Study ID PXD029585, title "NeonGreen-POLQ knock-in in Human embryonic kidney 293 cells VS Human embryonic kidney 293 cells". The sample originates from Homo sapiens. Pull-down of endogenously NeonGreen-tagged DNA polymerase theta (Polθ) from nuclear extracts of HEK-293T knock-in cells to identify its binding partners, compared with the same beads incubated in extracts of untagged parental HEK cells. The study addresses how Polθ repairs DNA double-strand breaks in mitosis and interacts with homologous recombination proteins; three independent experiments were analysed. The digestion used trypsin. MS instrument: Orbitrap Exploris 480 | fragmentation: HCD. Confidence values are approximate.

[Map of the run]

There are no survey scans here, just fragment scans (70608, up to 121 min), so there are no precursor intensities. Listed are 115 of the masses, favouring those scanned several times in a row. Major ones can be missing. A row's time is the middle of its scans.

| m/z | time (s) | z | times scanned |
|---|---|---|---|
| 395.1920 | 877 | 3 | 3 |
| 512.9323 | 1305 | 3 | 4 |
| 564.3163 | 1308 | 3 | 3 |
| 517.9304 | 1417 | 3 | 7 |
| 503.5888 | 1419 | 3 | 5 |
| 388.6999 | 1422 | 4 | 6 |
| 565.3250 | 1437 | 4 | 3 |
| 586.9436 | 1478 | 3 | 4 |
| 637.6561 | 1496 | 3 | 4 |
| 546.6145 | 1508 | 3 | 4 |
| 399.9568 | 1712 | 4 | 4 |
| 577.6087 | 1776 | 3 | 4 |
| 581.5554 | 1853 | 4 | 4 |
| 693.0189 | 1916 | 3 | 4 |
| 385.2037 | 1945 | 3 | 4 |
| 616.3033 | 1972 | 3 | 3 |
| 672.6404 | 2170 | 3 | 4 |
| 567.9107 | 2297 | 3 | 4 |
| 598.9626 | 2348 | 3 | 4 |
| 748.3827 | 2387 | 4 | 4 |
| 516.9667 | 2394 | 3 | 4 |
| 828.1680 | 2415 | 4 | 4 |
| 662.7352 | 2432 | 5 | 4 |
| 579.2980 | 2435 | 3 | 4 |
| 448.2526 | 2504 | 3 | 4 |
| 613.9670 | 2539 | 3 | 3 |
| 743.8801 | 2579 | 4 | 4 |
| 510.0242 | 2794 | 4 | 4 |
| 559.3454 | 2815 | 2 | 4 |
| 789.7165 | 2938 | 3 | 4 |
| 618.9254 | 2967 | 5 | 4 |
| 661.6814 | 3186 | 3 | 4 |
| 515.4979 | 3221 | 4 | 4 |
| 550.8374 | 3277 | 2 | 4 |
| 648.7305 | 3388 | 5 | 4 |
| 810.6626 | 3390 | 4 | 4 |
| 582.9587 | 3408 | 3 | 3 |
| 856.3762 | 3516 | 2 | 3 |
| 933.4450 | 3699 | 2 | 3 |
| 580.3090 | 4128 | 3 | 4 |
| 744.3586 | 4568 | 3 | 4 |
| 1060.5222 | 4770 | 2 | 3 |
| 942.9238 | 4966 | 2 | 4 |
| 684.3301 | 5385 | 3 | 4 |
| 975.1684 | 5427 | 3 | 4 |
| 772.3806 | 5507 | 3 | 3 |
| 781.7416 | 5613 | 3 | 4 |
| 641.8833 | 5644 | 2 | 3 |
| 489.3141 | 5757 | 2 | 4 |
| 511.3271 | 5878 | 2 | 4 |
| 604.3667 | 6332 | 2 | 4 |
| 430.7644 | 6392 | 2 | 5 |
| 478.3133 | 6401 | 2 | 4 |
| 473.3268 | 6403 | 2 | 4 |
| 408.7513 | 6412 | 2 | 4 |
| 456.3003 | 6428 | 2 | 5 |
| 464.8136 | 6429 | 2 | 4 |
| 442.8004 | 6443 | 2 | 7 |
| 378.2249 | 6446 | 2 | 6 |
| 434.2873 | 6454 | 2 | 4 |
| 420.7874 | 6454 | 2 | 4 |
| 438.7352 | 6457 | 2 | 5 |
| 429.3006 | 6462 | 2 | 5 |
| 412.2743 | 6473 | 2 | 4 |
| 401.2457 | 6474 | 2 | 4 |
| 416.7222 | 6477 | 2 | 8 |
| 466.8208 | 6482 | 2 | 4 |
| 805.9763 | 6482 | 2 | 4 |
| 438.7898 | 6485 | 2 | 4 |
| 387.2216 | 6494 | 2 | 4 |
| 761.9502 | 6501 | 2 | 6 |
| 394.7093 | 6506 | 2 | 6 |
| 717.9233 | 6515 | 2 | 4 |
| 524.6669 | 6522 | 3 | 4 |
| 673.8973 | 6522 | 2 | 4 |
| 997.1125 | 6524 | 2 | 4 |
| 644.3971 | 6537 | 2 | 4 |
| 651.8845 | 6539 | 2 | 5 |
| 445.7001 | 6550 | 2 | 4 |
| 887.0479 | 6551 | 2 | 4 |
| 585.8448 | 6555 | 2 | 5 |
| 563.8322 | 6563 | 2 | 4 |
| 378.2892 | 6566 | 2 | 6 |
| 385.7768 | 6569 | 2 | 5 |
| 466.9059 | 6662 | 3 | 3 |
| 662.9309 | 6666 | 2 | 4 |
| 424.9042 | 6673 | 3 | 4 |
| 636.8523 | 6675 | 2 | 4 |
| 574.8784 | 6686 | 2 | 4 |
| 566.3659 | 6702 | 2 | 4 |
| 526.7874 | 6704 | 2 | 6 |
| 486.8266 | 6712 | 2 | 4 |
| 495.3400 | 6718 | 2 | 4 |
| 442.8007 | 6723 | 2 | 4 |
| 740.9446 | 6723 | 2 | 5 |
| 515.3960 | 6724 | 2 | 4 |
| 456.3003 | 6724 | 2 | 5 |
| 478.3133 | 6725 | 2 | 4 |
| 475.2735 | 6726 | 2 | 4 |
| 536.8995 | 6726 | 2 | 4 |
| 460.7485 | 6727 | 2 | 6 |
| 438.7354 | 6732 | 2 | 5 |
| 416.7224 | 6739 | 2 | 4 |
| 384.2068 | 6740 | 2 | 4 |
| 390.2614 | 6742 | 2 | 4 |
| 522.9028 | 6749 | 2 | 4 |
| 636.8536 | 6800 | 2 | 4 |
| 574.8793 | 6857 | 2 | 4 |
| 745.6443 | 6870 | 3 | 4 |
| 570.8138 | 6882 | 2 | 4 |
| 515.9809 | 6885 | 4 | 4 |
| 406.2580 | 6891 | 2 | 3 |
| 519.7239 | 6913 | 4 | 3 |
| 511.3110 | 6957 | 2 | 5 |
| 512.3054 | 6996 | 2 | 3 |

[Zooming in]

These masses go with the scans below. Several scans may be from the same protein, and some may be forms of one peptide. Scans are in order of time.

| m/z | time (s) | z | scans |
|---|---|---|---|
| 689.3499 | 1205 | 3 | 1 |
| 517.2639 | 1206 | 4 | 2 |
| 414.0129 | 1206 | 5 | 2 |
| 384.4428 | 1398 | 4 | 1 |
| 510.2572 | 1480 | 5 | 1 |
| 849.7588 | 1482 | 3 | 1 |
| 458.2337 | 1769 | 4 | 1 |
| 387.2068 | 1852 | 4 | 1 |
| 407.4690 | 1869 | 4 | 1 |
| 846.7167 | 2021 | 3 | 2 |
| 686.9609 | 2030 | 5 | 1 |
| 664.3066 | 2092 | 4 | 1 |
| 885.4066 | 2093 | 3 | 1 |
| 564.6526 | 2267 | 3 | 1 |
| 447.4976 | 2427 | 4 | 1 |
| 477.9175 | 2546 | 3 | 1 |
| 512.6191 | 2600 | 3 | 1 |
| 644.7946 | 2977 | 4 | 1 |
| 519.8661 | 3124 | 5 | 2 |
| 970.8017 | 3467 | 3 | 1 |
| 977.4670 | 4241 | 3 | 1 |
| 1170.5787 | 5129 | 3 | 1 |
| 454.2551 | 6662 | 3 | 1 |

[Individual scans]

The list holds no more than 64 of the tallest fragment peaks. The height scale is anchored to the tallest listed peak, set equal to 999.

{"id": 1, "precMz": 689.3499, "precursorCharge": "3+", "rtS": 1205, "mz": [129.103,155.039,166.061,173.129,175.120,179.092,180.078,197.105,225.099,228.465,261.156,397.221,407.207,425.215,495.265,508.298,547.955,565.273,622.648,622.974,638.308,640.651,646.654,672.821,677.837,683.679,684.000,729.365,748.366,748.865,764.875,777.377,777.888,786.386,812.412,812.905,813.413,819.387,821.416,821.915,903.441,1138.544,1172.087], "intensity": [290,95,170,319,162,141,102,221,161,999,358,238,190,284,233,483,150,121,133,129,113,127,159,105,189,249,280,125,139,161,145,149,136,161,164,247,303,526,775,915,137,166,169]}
Assignment: SLSHPSHSRPGPMVTPHNK - 60%
Source protein: Protein SPT2 homolog (SPTY2D1, Q68D10), if the peptide is right
Matched peaks: y15++ isotope (821.915) | y15++ (821.416) | y2+ (261.156) | a2+ (173.129) | y15-NH3++ isotope (813.413) | y1-H2O+ (129.103) | b4+ (425.215) | precursor-NH3+++ (683.679) | y15-NH3++ (812.905) | a4+ (397.221) | y4+ (495.265) | b4-H2O+ (407.207) | y15-H2O++ (812.412) | b15++ (786.386) | b15-H2O++ (777.377) | b17++ (903.441) | y13++ (729.365)

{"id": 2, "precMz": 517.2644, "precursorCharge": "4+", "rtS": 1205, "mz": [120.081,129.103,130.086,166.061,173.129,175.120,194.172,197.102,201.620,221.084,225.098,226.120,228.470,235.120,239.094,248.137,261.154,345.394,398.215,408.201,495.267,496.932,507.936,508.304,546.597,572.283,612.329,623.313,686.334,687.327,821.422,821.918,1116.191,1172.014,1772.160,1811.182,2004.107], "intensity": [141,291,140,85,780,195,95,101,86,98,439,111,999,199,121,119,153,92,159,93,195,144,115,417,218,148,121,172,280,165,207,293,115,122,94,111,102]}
Assignment: SLSHPSHSRPGPMVTPHNK - 90%
Source protein: Protein SPT2 homolog (SPTY2D1, Q68D10)
Matched peaks: a2+ (173.129) | y15++ isotope (821.918) | y1-H2O+ (129.103) | b13++ (686.334) | y15++ (821.422) | y4+ (495.267) | y3+ (398.215) | y2+ (261.154) | b11++ (572.283) | y1-NH3+ (130.086) | y4++ (248.137)

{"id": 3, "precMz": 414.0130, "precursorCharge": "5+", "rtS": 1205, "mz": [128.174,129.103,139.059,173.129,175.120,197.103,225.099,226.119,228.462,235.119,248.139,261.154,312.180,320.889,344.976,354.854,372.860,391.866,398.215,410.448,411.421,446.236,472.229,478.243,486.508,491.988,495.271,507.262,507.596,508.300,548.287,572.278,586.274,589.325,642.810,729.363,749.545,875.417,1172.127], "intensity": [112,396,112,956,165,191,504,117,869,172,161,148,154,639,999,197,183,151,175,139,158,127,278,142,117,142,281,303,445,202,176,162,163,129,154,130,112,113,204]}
Same neutral mass as scan 2, at another charge and at about the same time. The peaks in common include scan 2's b11++, y2+, y3+, y4+ and y4++.
Assignment: SLSHPSHSRPGPMVTPHNK - 90%
Source protein: Protein SPT2 homolog (SPTY2D1, Q68D10)
Matched peaks: a2+ (173.129) | y1-H2O+ (129.103) | y4+ (495.271) | y3+ (398.215) | b11++ (572.278) | y4++ (248.139) | y2+ (261.154) | y4-NH3+ (478.243) | y13++ (729.363)

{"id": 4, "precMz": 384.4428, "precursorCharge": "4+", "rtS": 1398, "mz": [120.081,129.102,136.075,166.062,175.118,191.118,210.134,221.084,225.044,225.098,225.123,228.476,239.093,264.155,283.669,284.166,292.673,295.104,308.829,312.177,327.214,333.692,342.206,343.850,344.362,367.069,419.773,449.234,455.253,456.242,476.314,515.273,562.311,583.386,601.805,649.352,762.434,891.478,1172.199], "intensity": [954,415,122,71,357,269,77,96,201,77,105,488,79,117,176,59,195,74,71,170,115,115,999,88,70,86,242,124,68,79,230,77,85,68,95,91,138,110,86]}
Assignment: AFNSSHELSIHHR - 99%
Source protein: Zinc finger protein 607 (ZNF607, Q96SK3)
Matched peaks: imm F (120.081) | y1+ (175.118) | a2+ (191.118) | y2+ (312.177) | y6+ (762.434) | y3+ (449.234) | y7+ (891.478) | y3++ (225.123) | y10++ (601.805) | y5+ (649.352) | y4+ (562.311)

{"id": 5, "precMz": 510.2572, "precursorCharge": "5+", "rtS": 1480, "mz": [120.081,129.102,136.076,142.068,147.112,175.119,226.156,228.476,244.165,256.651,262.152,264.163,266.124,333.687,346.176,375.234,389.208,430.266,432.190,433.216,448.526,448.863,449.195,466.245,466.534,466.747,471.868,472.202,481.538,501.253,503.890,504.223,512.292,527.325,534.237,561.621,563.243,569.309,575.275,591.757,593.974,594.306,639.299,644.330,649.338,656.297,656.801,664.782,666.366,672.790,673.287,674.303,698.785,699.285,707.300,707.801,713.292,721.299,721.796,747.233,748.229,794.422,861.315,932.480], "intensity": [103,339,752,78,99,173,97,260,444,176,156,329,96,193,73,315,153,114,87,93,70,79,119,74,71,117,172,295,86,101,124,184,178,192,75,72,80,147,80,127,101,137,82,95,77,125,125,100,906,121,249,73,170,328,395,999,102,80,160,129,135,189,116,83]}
Assignment: EGHDKPVFNGAGKPHSSTSSPSVPK - 60%
Source protein: Protein SPT2 homolog (SPTY2D1, Q68D10), if the peptide is right
Matched peaks: y2+ (244.165) | y1-H2O+ (129.102) | y5++ (264.163) | y5+ (527.325) | y4+ (430.266) | imm F (120.081) | y1+ (147.112) | y2-H2O+ (226.156)

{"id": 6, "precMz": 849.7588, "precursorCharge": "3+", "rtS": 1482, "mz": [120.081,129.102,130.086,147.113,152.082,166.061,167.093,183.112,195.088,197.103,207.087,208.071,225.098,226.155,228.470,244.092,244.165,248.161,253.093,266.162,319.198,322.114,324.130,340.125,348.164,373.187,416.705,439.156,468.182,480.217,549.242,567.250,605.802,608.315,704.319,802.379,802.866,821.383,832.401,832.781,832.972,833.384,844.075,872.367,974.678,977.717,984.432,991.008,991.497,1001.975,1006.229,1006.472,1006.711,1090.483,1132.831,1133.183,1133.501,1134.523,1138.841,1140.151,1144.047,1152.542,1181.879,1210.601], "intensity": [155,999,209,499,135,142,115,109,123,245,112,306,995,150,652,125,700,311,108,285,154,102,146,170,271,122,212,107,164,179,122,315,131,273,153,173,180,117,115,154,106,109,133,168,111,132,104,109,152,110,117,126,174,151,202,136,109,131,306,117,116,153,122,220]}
Assignment: EGHDKPVFNGAGKPHSSTSSPSVPK - 90%
Source protein: Protein SPT2 homolog (SPTY2D1, Q68D10)
Matched peaks: y1-H2O+ (129.102) | y2+ (244.165) | y1+ (147.113) | b5+ (567.250) | y12+ (1210.601) | y1-NH3+ (130.086) | imm F (120.081) | b11+ (1152.542) | y2-H2O+ (226.155) | b3+ (324.130) | precursor-NH3+++ (844.075) | b11-H2O+ (1134.523) | y12++ (605.802) | b9-H2O+ (1006.472) | b5-H2O+ (549.242) | b7-H2O++ (373.187) | b16-NH3++ (821.383) | b23-NH3++ (1144.047) | b20-H2O++ (1001.975) | y20++ (991.008) | b4+ (439.156)

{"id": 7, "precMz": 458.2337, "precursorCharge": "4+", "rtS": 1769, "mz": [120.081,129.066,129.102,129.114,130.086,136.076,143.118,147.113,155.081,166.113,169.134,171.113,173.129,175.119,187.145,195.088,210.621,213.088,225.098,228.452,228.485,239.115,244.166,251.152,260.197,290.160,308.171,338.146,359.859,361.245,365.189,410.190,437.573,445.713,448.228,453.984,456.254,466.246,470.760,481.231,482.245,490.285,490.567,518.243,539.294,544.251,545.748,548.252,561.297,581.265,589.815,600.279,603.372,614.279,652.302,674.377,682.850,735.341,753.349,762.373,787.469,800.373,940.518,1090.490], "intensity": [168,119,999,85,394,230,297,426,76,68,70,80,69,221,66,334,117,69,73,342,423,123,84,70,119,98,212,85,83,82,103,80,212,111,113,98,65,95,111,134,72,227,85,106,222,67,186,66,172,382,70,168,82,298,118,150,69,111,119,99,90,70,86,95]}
Assignment: HGIGTDATHAEHIETIK - 99%
Source protein: DNA topoisomerase 3-alpha (TOP3A, Q13472)
Matched peaks: y1-H2O+ (129.102) | y1+ (147.113) | y1-NH3+ (130.086) | b6+ (581.265) | b2+ (195.088) | b12++ (614.279) | int. GI-CO (143.118) | y4+ (490.285) | y9++ (539.294) | b3+ (308.171) | b11++ (545.748) | b10++ (481.231) | int. TH (239.115) | y2+ (260.197) | b8+ (753.349) | b7+ (652.302) | b5-H2O+ (448.228) | b14++ (735.341) | y8++ (470.760) | b9++ (445.713) | b4+ (365.189) | b3-H2O+ (290.160) | precursor-NH3++++ (453.984) | b5+ (466.246) | b11+ (1090.490) | y8+ (940.518) | int. HAE (338.146) | b14+++ (490.567) | y9+++ (359.859) | y3+ (361.245) | y5+ (603.372) | int. GI (171.113) | int. HI (251.152) | y10++ (589.815) | y12++ (682.850)

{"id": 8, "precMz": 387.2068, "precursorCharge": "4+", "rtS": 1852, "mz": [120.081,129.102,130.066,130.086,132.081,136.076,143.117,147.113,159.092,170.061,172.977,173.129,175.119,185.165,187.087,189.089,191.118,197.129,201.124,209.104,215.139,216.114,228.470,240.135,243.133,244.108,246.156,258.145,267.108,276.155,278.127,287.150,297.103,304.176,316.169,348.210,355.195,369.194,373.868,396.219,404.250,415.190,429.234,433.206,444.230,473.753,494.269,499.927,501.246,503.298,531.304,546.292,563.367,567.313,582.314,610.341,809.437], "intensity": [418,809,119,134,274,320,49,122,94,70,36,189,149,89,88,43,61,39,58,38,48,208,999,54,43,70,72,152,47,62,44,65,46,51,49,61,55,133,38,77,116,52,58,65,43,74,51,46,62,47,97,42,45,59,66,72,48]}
Assignment: GWKEVHELYKEK - 99%
Source protein: RNA-binding protein RO60 (RO60, P10155)
Matched peaks: y1-H2O+ (129.102) | imm Y (136.076) | a2+ (216.114) | y2-H2O+ (258.145) | y1-NH3+ (130.086) | b6++ (369.194) | y1+ (147.113) | y2-NH3++ (130.066) | y3+ (404.250) | imm W (159.092) | y6-H2O++ (396.219) | y7++ (473.753) | b2+ (244.108) | b4+ (501.246) | y2+ (276.155) | y4+ (567.313) | int. KEVH (494.269) | y7+++ (316.169) | y6+ (809.437)

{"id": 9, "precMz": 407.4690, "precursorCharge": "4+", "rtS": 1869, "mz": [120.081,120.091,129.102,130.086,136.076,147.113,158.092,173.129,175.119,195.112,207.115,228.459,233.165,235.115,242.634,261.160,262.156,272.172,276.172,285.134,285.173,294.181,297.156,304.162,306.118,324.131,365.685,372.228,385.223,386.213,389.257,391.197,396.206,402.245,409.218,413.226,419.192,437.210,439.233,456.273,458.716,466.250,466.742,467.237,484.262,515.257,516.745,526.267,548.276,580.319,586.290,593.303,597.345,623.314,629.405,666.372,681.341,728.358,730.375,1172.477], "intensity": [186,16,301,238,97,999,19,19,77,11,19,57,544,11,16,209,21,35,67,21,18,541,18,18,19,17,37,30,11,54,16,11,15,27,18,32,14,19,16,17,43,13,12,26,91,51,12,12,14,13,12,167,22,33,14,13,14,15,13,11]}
Assignment: QRQAILGEHPSSFR picked at isotope +1 - 99%
Source protein: Heterogeneous nuclear ribonucleoprotein L-like (HNRNPLL, Q8WVV9)
Matched peaks: imm F (120.081) | y5+ (593.303) | b4+ (484.262) | y1+ (175.119) | y9++ (515.257) | y8++ (458.716) | y6++ (365.685) | b3+ (413.226) | b4-NH3+ (467.237) | b5+ (597.345) | y1-NH3+ (158.092) | b3++ (207.115) | y11++++ (304.162) | y5++ (297.156) | y3+ (409.218) | b4++ (242.634) | b5-NH3+ (580.319) | b4-H2O+ (466.250)

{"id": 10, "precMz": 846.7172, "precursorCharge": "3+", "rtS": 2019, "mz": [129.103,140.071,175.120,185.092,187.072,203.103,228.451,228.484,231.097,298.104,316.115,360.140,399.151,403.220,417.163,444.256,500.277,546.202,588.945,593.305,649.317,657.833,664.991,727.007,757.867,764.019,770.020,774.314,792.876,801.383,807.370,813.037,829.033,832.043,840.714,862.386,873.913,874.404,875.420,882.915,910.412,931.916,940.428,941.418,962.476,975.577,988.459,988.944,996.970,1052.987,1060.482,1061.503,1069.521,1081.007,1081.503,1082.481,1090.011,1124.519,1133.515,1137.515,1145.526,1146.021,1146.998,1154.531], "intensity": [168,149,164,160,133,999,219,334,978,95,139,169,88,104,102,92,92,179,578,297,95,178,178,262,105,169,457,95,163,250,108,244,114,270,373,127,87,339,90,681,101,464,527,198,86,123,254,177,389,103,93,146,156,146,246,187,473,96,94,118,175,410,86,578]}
Assignment: TEEGEIDYSAEEGENRREATPR - 99%
Source protein: Heterogeneous nuclear ribonucleoprotein L-like (HNRNPLL, Q8WVV9)
Matched peaks: a2+ (203.103) | b2+ (231.097) | y15++ (882.915) | y20++ (1154.531) | y16++ (940.428) | y19++ (1090.011) | y16-NH3++ (931.916) | y20+++ (770.020) | y20-NH3++ (1146.021) | y17++ (996.970) | precursor-H2O+++ (840.714) | y15-NH3++ (874.404) | y10++ (593.305) | y19+++ (727.007) | y17-NH3++ (988.459) | y14++ (801.383) | y19-NH3++ (1081.503) | y21+++ (813.037) | b5+ (546.202) | y11++ (657.833) | y20-H2O++ (1145.526) | b3+ (360.140) | y1+ (175.120) | y14-NH3++ (792.876) | y18++ (1061.503) | y19-H2O++ (1081.007) | int. EEG (316.115) | int. EG (187.072) | y13++ (757.867) | y18-NH3++ (1052.987) | b4+ (417.163) | b7+ (774.314) | y11-NH3++ (649.317) | int. EEG-H2O (298.104) | y4+ (444.256) | y8++ (500.277) | b4-H2O+ (399.151) | y15-H2O++ (873.913)

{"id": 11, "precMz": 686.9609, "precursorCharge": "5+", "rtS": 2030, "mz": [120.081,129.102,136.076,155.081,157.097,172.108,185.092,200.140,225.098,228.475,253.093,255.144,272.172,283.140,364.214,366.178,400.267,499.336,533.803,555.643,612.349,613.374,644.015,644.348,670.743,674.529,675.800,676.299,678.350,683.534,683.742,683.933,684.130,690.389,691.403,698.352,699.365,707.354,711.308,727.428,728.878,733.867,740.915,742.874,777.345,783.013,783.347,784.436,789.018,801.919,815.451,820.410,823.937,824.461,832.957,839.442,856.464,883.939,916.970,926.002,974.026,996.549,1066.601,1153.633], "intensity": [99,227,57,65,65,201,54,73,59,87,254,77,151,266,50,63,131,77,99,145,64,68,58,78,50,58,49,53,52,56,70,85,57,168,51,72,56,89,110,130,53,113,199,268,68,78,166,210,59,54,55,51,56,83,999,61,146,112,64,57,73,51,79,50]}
Assignment: AKSPGVRQPGSSSSSAPGQPSTGVARPTVSSGPVPR - 90%
Source protein: Protein SPT2 homolog (SPTY2D1, Q68D10)
Matched peaks: y17++ (832.957) | b16++ (742.874) | int. QPG (283.140) | int. GV-CO (129.102) | y16++ (784.436) | y15++ (740.915) | y14++ (690.389) | y2+ (272.172) | y17+++ (555.643) | b16-H2O++ (733.867) | b19++ (883.939) | b15++ (707.354) | b8+ (824.461) | y2-NH3+ (255.144) | y20++ (974.026) | b2+ (200.140) | b15-H2O++ (698.352) | int. GV (157.097) | int. PG (155.081) | y6+ (612.349) | y19-NH3++ (916.970) | y17-H2O++ (823.937) | y7+ (699.365) | int. SP (185.092) | y10+ (996.549)

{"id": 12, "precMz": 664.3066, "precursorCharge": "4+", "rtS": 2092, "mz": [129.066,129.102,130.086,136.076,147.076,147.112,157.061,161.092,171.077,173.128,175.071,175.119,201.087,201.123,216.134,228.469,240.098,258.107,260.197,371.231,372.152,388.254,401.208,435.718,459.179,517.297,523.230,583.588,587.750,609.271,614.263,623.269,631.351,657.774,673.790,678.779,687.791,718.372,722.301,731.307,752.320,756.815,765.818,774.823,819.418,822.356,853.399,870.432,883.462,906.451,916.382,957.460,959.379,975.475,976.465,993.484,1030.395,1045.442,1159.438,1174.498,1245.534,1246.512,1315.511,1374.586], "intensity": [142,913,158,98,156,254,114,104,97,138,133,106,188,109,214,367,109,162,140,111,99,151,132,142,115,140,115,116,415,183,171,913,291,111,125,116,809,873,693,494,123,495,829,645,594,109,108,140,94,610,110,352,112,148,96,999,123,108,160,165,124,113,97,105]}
Assignment: SKNEDRGEEEAESSISSTSNEQLK - 99%
Source protein: Zinc finger MYND domain-containing protein 11 (ZMYND11, Q15326)
Matched peaks: y9+ (993.484) | b11++ (623.269) | y1-H2O+ (129.102) | y6+ (718.372) | b14-H2O++ (765.818) | b12++ (687.791) | b13-H2O++ (722.301) | b14++ (774.823) | y8+ (906.451) | y7+ (819.418) | b13++ (731.307) | b10++ (587.750) | y1+ (147.112) | b2+ (216.134) | int. EA (201.087) | b11-H2O++ (614.263) | b10+ (1174.498) | int. EQ (258.107) | y1-NH3+ (130.086) | int. SS-CO (147.076) | y3+ (388.254) | y9-H2O+ (975.475) | y2+ (260.197) | y4+ (517.297) | int. SI-CO (173.128) | int. SS (175.071) | y7-H2O++ (401.208) | b11+ (1245.534) | b16+++ (583.588) | b12-H2O++ (678.779) | b9++ (523.230) | int. SS-H2O (157.061) | y3-NH3+ (371.231) | int. EQ-H2O (240.098) | int. SI (201.123) | b15-H2O++ (822.356) | b12+ (1374.586) | int. NEQ (372.152) | y9-NH3+ (976.465)

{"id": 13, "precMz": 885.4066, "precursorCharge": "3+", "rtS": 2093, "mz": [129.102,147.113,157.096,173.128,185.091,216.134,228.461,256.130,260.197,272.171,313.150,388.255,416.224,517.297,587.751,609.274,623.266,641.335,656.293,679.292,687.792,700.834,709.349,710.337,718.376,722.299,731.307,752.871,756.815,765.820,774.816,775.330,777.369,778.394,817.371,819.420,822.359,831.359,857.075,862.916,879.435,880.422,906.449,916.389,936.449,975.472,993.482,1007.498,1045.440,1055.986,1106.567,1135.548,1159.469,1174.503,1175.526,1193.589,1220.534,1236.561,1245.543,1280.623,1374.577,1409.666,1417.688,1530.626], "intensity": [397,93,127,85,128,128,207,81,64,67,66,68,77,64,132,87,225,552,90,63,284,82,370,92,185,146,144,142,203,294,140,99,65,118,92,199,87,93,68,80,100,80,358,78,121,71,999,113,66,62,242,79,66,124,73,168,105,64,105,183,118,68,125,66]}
Same neutral mass as scan 12, at another charge and at about the same time. The peaks in common include scan 12's y1+, y2+, y3+, y4+, y6+, y7+, y8+ and y9+.
Assignment: SKNEDRGEEEAESSISSTSNEQLK - 99%
Source protein: Zinc finger MYND domain-containing protein 11 (ZMYND11, Q15326)
Matched peaks: y9+ (993.482) | y1-H2O+ (129.102) | y8+ (906.449) | b14-H2O++ (765.820) | b12++ (687.792) | y10+ (1106.567) | b11++ (623.266) | y7+ (819.420) | y6+ (718.376) | y12+ (1280.623) | y11+ (1193.589) | b13-H2O++ (722.299) | b13++ (731.307) | b14++ (774.816) | b10++ (587.751) | b2+ (216.134) | b10+ (1174.503) | b12+ (1374.577) | b11+ (1245.543) | y1+ (147.113) | b15++ (831.359) | b15-H2O++ (822.359) | y9-H2O+ (975.472) | y13+ (1409.666) | y3+ (388.255) | b14-H2O+ (1530.626) | b3-NH3+ (313.150) | b9+ (1045.440) | y2+ (260.197) | y4+ (517.297)

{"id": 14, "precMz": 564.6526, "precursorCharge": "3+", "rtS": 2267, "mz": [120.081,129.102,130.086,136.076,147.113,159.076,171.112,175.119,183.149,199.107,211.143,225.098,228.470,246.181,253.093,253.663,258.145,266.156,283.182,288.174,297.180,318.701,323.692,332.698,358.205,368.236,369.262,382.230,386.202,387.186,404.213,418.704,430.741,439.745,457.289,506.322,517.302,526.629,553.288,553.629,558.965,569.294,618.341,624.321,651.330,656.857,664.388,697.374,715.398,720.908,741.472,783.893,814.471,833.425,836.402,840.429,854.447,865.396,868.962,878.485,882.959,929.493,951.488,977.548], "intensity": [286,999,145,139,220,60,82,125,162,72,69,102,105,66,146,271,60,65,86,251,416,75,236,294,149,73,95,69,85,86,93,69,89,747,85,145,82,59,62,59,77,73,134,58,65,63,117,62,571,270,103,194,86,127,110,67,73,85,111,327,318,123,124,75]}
Assignment: RLVHSAVDVPTIQEK - 99%
Source protein: Zinc finger MYND domain-containing protein 11 (ZMYND11, Q15326)
Matched peaks: y1-H2O+ (129.102) | b8++ (439.745) | y6+ (715.398) | b5++ (297.180) | b8+ (878.485) | b6++ (332.698) | b4++ (253.663) | b5-H2O++ (288.174) | b6-H2O++ (323.692) | y1+ (147.113) | y6++ (358.205) | y1-NH3+ (130.086) | b4+ (506.322) | y5+ (618.341) | y8+ (929.493) | b6+ (664.388) | int. HS (225.098) | b3+ (369.262) | y3+ (404.213) | b8-H2O++ (430.741) | y7+ (814.471) | y3-NH3+ (387.186) | y3-H2O+ (386.202) | y4+ (517.302) | int. AV (171.112) | b9+ (977.548) | int. PTIQE (569.294) | int. PT (199.107) | b7++ (382.230) | y2-H2O+ (258.145) | int. SA (159.076)

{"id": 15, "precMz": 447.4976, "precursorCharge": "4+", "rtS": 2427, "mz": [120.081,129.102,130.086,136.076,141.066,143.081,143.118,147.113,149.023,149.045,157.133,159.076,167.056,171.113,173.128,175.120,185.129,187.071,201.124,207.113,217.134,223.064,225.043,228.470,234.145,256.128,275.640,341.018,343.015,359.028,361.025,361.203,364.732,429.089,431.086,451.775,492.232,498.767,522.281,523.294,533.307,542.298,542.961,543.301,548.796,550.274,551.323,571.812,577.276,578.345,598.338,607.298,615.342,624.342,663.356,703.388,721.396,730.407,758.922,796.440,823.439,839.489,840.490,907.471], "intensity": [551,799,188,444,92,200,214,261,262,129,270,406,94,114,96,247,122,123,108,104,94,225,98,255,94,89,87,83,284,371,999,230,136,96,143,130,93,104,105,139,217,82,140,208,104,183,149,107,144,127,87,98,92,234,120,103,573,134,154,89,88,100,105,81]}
Assignment: AAQGPQRLPFPTGYKR - 90%
Source protein: Protein SPT2 homolog (SPTY2D1, Q68D10)
Matched peaks: y6+ (721.396) | imm F (120.081) | imm Y (136.076) | y1+ (175.120) | y5+ (624.342) | y6++ (361.203) | b2+ (143.081) | y13++ (758.922) | y4+ (523.294) | y12++ (730.407) | y6-H2O+ (703.388) | int. PTG (256.128)

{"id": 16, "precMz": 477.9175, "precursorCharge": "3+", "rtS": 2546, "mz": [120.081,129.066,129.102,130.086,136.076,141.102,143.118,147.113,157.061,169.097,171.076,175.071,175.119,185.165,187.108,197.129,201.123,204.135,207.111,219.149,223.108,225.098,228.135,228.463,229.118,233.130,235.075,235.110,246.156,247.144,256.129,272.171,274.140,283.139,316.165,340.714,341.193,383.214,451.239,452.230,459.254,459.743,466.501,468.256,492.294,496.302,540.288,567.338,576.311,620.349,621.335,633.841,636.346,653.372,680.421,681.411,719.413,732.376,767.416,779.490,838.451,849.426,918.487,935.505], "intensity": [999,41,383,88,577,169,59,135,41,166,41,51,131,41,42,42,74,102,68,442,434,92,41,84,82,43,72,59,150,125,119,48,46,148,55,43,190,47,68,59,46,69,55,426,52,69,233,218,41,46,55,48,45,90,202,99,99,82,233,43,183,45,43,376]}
Assignment: VFSYPANLAQHGK - 99%
Source protein: Zinc finger protein 607 (ZNF607, Q96SK3)
Matched peaks: imm F (120.081) | imm Y (136.076) | a2+ (219.149) | y9++ (468.256) | y1-H2O+ (129.102) | y9+ (935.505) | y7+ (767.416) | y5+ (540.288) | y3+ (341.193) | y8+ (838.451) | int. PA-CO (141.102) | int. PA (169.097) | int. PAN (283.139) | y1+ (147.113) | b2+ (247.144) | y2+ (204.135) | y6+ (653.372) | y1-NH3+ (130.086) | y9-NH3++ (459.743) | y4-H2O+ (451.239) | int. FS-CO (207.111) | y4-NH3+ (452.230) | int. FS (235.110) | b3-H2O+ (316.165) | y6-NH3+ (636.346) | y9-NH3+ (918.487) | y2-NH3+ (187.108) | int. NL (228.135)

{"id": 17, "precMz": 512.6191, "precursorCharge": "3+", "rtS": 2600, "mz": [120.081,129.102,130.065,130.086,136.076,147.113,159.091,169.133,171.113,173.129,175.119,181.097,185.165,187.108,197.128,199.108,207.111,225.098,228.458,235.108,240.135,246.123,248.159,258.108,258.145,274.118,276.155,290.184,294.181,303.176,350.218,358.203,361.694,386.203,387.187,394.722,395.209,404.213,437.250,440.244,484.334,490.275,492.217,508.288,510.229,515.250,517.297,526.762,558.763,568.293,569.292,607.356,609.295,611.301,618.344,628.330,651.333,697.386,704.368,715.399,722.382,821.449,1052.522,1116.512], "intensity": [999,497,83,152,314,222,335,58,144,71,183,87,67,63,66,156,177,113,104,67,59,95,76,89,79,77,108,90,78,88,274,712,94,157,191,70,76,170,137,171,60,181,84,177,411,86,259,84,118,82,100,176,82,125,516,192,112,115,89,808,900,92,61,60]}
Against scan 14, the neutral mass is about 156.10 Da lighter. The peaks in common include that scan's y1+, y3+, y4+, y5+, y6+ and y6++. Shifted by that mass, divided by the ion's charge: scan 14's b4+ to 350.218 (b3+ here), b6+ to 508.288 (b5+ here), b8+ to 722.382 (b7+ here), b8++ to 361.694 (b7++ here), b9+ to 821.449 (b8+ here).
Assignment: LVHSAVDVPTIQEK - 99%
Source protein: Zinc finger MYND domain-containing protein 11 (ZMYND11, Q15326)
Matched peaks: b7+ (722.382) | y6+ (715.399) | y6++ (358.203) | y5+ (618.344) | y1-H2O+ (129.102) | b3+ (350.218) | y4+ (517.297) | y1+ (147.113) | y3-NH3+ (387.187) | b5-H2O+ (490.275) | b5+ (508.288) | b6+ (607.356) | y3+ (404.213) | y3-H2O+ (386.203) | int. PT (199.108) | y1-NH3+ (130.086) | int. AV (171.113) | b4+ (437.250) | y6-H2O+ (697.386) | int. HS (225.098) | y2+ (276.155) | int. PTIQE (569.292) | b7++ (361.694) | b8+ (821.449) | int. QE (258.108) | b7-H2O+ (704.368) | int. PT-H2O (181.097) | y2-H2O+ (258.145) | a2+ (185.165) | int. VP (197.128) | int. VP-CO (169.133)

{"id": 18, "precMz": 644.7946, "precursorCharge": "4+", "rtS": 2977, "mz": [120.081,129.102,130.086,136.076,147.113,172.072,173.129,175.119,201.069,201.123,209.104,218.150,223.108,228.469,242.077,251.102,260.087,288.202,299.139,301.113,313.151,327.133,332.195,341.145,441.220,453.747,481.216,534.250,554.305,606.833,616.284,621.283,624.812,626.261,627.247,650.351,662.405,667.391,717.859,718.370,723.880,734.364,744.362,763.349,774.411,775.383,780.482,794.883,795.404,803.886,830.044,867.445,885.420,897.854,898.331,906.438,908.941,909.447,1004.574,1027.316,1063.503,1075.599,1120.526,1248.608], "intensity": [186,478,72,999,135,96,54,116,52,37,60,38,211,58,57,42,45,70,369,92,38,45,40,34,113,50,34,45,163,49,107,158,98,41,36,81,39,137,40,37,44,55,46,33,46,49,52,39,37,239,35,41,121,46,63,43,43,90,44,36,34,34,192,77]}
Assignment: SYECKECGETFSHASHLIIHER - 99%
Source protein: Zinc finger protein 607 (ZNF607, Q96SK3)
Matched peaks: imm Y (136.076) | a2+ (223.108) | imm F (120.081) | y4+ (554.305) | y5+ (667.391) | y1+ (175.119) | y3+ (441.220) | y11++ (650.351) | y6+ (780.482) | y10++ (606.833) | y13++ (774.411) | y12++ (723.880) | y8+ (1004.574) | b2+ (251.102) | y15++ (867.445) | y9+ (1075.599)

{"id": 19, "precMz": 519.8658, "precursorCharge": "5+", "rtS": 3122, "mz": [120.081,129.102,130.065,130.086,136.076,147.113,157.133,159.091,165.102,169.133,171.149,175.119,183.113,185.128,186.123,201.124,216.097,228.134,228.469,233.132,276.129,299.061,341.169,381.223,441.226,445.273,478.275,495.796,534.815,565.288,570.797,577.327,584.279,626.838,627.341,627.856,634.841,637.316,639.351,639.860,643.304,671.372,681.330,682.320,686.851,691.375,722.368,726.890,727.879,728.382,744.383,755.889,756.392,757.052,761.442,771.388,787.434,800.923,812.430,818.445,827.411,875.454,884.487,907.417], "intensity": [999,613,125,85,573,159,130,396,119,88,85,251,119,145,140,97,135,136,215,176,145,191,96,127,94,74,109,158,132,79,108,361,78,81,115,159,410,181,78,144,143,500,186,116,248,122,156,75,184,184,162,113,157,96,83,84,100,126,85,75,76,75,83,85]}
Assignment: LNVIRNDNDSWDYTKPYLGRR - 99%
Source protein: Heterogeneous nuclear ribonucleoprotein L-like (HNRNPLL, Q8WVV9)
Matched peaks: imm Y (136.076) | y10++ (634.841) | imm W (159.091) | y9++ (577.327) | y1+ (175.119) | y11++ isotope (728.382) | y11++ (727.879) | y8++ (495.796) | b2+ (228.134) | y6++ (381.223) | y18+++ (757.052) | y3+++ (130.086) | y12++ (771.388) | y6+ (761.442) | y7++ (445.273)

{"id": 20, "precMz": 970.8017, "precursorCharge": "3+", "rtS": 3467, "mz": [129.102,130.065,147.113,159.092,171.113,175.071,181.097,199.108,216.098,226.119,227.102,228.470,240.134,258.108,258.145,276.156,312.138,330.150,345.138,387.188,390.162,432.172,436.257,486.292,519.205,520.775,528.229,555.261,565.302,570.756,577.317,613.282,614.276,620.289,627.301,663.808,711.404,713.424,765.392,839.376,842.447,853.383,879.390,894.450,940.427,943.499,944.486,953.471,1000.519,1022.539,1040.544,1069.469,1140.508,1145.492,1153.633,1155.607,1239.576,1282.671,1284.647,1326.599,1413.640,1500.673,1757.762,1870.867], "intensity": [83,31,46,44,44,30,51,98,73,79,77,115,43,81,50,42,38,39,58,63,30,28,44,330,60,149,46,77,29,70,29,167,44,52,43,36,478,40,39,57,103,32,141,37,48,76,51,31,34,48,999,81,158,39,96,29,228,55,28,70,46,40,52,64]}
Assignment: KEEPEPETEAVSSSQEIPTMPQPIEK - 99%
Source protein: Zinc finger MYND domain-containing protein 11 (ZMYND11, Q15326)
Matched peaks: y9+ (1040.544) | y6+ (711.404) | y4+ (486.292) | b11+ (1239.576) | b5+ (613.282) | b10+ (1140.508) | y9++ (520.775) | b16++ (879.390) | y7+ (842.447) | int. PT (199.108) | y10+ (1153.633) | y1-H2O+ (129.102) | int. QE (258.108) | b9+ (1069.469) | int. PQ (226.119) | int. PTMPQ (555.261) | int. EP (227.102) | y8+ (943.499) | int. SQ (216.098) | b10++ (570.756) | b12+ (1326.599) | b17+ (1870.867) | b3+ (387.188) | int. SQE (345.138) | b7+ (839.376) | y11+ (1282.671) | b11++ (620.289) | b16+ (1757.762) | int. PT-H2O (181.097) | b2+ (258.145) | b8+ (940.427) | y9-H2O+ (1022.539) | int. PETEA (528.229) | b13+ (1413.640) | y1+ (147.113) | int. AV (171.113) | int. PQPI (436.257) | b2-H2O+ (240.134) | int. PETEAV (627.301) | y2+ (276.156) | b14+ (1500.673) | int. PTM (330.150) | int. PTM-H2O (312.138) | b12++ (663.808) | int. SSSQ (390.162) | int. SS (175.071) | int. PQPIE (565.302) | y10++ (577.317) | int. SSQE (432.172)

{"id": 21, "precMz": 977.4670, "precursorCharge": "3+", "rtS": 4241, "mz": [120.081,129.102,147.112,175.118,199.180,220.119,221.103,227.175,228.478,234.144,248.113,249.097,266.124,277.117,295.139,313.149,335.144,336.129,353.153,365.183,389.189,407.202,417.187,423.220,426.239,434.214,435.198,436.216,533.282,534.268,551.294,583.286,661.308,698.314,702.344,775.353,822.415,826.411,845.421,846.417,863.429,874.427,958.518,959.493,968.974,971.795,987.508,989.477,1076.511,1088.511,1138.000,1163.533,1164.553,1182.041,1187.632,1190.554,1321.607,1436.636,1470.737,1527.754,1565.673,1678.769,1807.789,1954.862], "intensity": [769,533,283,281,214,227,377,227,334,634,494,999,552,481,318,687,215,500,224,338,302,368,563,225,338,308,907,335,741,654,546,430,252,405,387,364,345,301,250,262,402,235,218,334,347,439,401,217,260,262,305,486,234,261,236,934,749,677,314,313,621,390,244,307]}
Assignment: QHSVVPSQIFELEDGTSSYKDFAMSK - 99%
Source protein: Heterogeneous nuclear ribonucleoprotein L-like (HNRNPLL, Q8WVV9)
Matched peaks: b2-NH3+ (249.097) | y21++ (1190.554) | b4-NH3+ (435.198) | imm F (120.081) | y12+ (1321.607) | b5-H2O+ (533.282) | int. PSQ (313.149) | y13+ (1436.636) | b5-NH3+ (534.268) | y2+ (234.144) | y14+ (1565.673) | b2+ (266.124) | b5+ (551.294) | y1-H2O+ (129.102) | b3-NH3+ (336.129) | b2-H2O+ (248.113) | y10+ (1163.533) | int. FE (277.117) | precursor-NH3+++ (971.795) | y5+ (583.286) | y6+ (698.314) | b8+ (863.429) | y15+ (1678.769) | int. PSQIFE (702.344) | y3+ (365.183) | y4+ (436.216) | b9-NH3+ (959.493) | int. PSQ-H2O (295.139) | b4-H2O+ (434.214) | y17+ (1954.862) | y7+ (826.411) | y1+ (147.112) | b8-NH3+ (846.417) | y21-NH3++ (1182.041) | y9+ (1076.511) | y12++ (661.308) | b8-H2O+ (845.421) | y16+ (1807.789) | b8-H2O++ (423.220) | b3+ (353.153) | b9-H2O+ (958.518) | y8+ (989.477) | b3-H2O+ (335.144)

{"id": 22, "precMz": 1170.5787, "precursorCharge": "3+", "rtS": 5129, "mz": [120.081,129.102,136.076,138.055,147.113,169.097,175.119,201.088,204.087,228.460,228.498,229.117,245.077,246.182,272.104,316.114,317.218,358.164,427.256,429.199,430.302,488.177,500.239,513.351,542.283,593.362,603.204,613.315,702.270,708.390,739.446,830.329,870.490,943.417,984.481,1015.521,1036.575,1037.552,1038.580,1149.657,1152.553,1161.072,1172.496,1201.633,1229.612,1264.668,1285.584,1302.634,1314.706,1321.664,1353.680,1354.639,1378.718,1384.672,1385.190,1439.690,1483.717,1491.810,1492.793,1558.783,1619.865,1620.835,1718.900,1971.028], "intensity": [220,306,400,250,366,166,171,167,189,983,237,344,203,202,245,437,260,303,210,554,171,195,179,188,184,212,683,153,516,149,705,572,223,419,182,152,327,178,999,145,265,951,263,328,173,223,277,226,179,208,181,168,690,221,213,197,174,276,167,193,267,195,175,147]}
Assignment: LDEALAQYFGNGTELAQQEDIYPAMPEPIRK picked at isotope +2 - 90%
Source protein: DNA topoisomerase 3-alpha (TOP3A, Q13472)
Matched peaks: y9+ (1038.580) | y6+ (739.446) | b4+ (429.199) | int. DEA (316.114) | imm Y (136.076) | y1+ (147.113) | b2+ (229.117) | y10+ (1201.633) | y1-H2O+ (129.102) | b3+ (358.164) | y23++ (1302.634) | y7+ (870.490) | imm F (120.081) | y25-NH3++ (1439.690) | y13+ (1558.783) | y4+ (513.351) | b5+ (542.283) | y11+ (1314.706) | y26++ (1483.717) | b6+ (613.315)

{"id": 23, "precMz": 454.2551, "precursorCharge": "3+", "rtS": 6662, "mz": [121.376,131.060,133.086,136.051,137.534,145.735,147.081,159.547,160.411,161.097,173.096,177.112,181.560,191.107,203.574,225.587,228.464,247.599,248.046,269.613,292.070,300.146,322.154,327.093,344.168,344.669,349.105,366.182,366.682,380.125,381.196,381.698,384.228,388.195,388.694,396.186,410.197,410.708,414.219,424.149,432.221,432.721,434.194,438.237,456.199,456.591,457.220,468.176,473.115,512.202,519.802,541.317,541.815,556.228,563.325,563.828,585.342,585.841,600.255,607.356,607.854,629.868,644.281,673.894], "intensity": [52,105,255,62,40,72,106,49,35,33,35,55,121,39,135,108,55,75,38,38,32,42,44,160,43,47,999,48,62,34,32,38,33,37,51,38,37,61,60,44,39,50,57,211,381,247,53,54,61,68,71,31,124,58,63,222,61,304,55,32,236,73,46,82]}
Assignment: no reliable match

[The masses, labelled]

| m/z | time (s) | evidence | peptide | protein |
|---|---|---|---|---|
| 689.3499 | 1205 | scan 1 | SLSHPSHSRPGPMVTPHNK (uncertain) | SPTY2D1, if the peptide is right |
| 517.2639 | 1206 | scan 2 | SLSHPSHSRPGPMVTPHNK | SPTY2D1 |
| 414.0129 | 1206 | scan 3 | SLSHPSHSRPGPMVTPHNK | SPTY2D1 |
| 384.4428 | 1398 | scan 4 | AFNSSHELSIHHR | ZNF607 |
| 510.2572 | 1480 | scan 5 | EGHDKPVFNGAGKPHSSTSSPSVPK (uncertain) | SPTY2D1, if the peptide is right |
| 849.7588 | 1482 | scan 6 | EGHDKPVFNGAGKPHSSTSSPSVPK | SPTY2D1 |
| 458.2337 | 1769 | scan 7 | HGIGTDATHAEHIETIK | TOP3A |
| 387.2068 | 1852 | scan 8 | GWKEVHELYKEK | RO60 |
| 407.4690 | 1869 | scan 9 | QRQAILGEHPSSFR picked at isotope +1 | HNRNPLL |
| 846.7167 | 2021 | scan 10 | TEEGEIDYSAEEGENRREATPR | HNRNPLL |
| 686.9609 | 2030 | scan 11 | AKSPGVRQPGSSSSSAPGQPSTGVARPTVSSGPVPR | SPTY2D1 |
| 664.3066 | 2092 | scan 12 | SKNEDRGEEEAESSISSTSNEQLK | ZMYND11 |
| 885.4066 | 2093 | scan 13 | SKNEDRGEEEAESSISSTSNEQLK | ZMYND11 |
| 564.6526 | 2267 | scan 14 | RLVHSAVDVPTIQEK | ZMYND11 |
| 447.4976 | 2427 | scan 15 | AAQGPQRLPFPTGYKR | SPTY2D1 |
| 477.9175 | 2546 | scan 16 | VFSYPANLAQHGK | ZNF607 |
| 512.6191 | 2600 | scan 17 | LVHSAVDVPTIQEK | ZMYND11 |
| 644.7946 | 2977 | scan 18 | SYECKECGETFSHASHLIIHER | ZNF607 |
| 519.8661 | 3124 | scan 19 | LNVIRNDNDSWDYTKPYLGRR | HNRNPLL |
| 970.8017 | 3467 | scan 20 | KEEPEPETEAVSSSQEIPTMPQPIEK | ZMYND11 |
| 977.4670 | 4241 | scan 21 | QHSVVPSQIFELEDGTSSYKDFAMSK | HNRNPLL |
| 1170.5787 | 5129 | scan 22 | LDEALAQYFGNGTELAQQEDIYPAMPEPIRK picked at isotope +2 | TOP3A |
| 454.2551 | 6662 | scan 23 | not assigned | - |

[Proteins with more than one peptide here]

- Scans 2, 3, 6, 11 and 15: 4 peptides of Protein SPT2 homolog (SPTY2D1, Q68D10). These scans cover residues 302-326, 344-398 and 568-583 of its 685 residues. Scans 1 and 5 may belong here too.
- Scans 4, 16 and 18: 3 peptides of Zinc finger protein 607 (ZNF607, Q96SK3). These scans cover residues 178-190, 588-609 and 653-665 of its 696 residues.
- Scans 7 and 22: 2 peptides of DNA topoisomerase 3-alpha (TOP3A, Q13472). These scans cover residues 530-546 and 627-657 of its 1001 residues.
- Scans 9, 10, 19 and 21: 4 peptides of Heterogeneous nuclear ribonucleoprotein L-like (HNRNPLL, Q8WVV9). These scans cover residues 27-48, 247-267, 274-287 and 409-434 of its 542 residues.
- Scans 12, 13, 14, 17 and 20: 4 peptides of Zinc finger MYND domain-containing protein 11 (ZMYND11, Q15326). These scans cover residues 190-204, 365-388 and 408-433 of its 602 residues.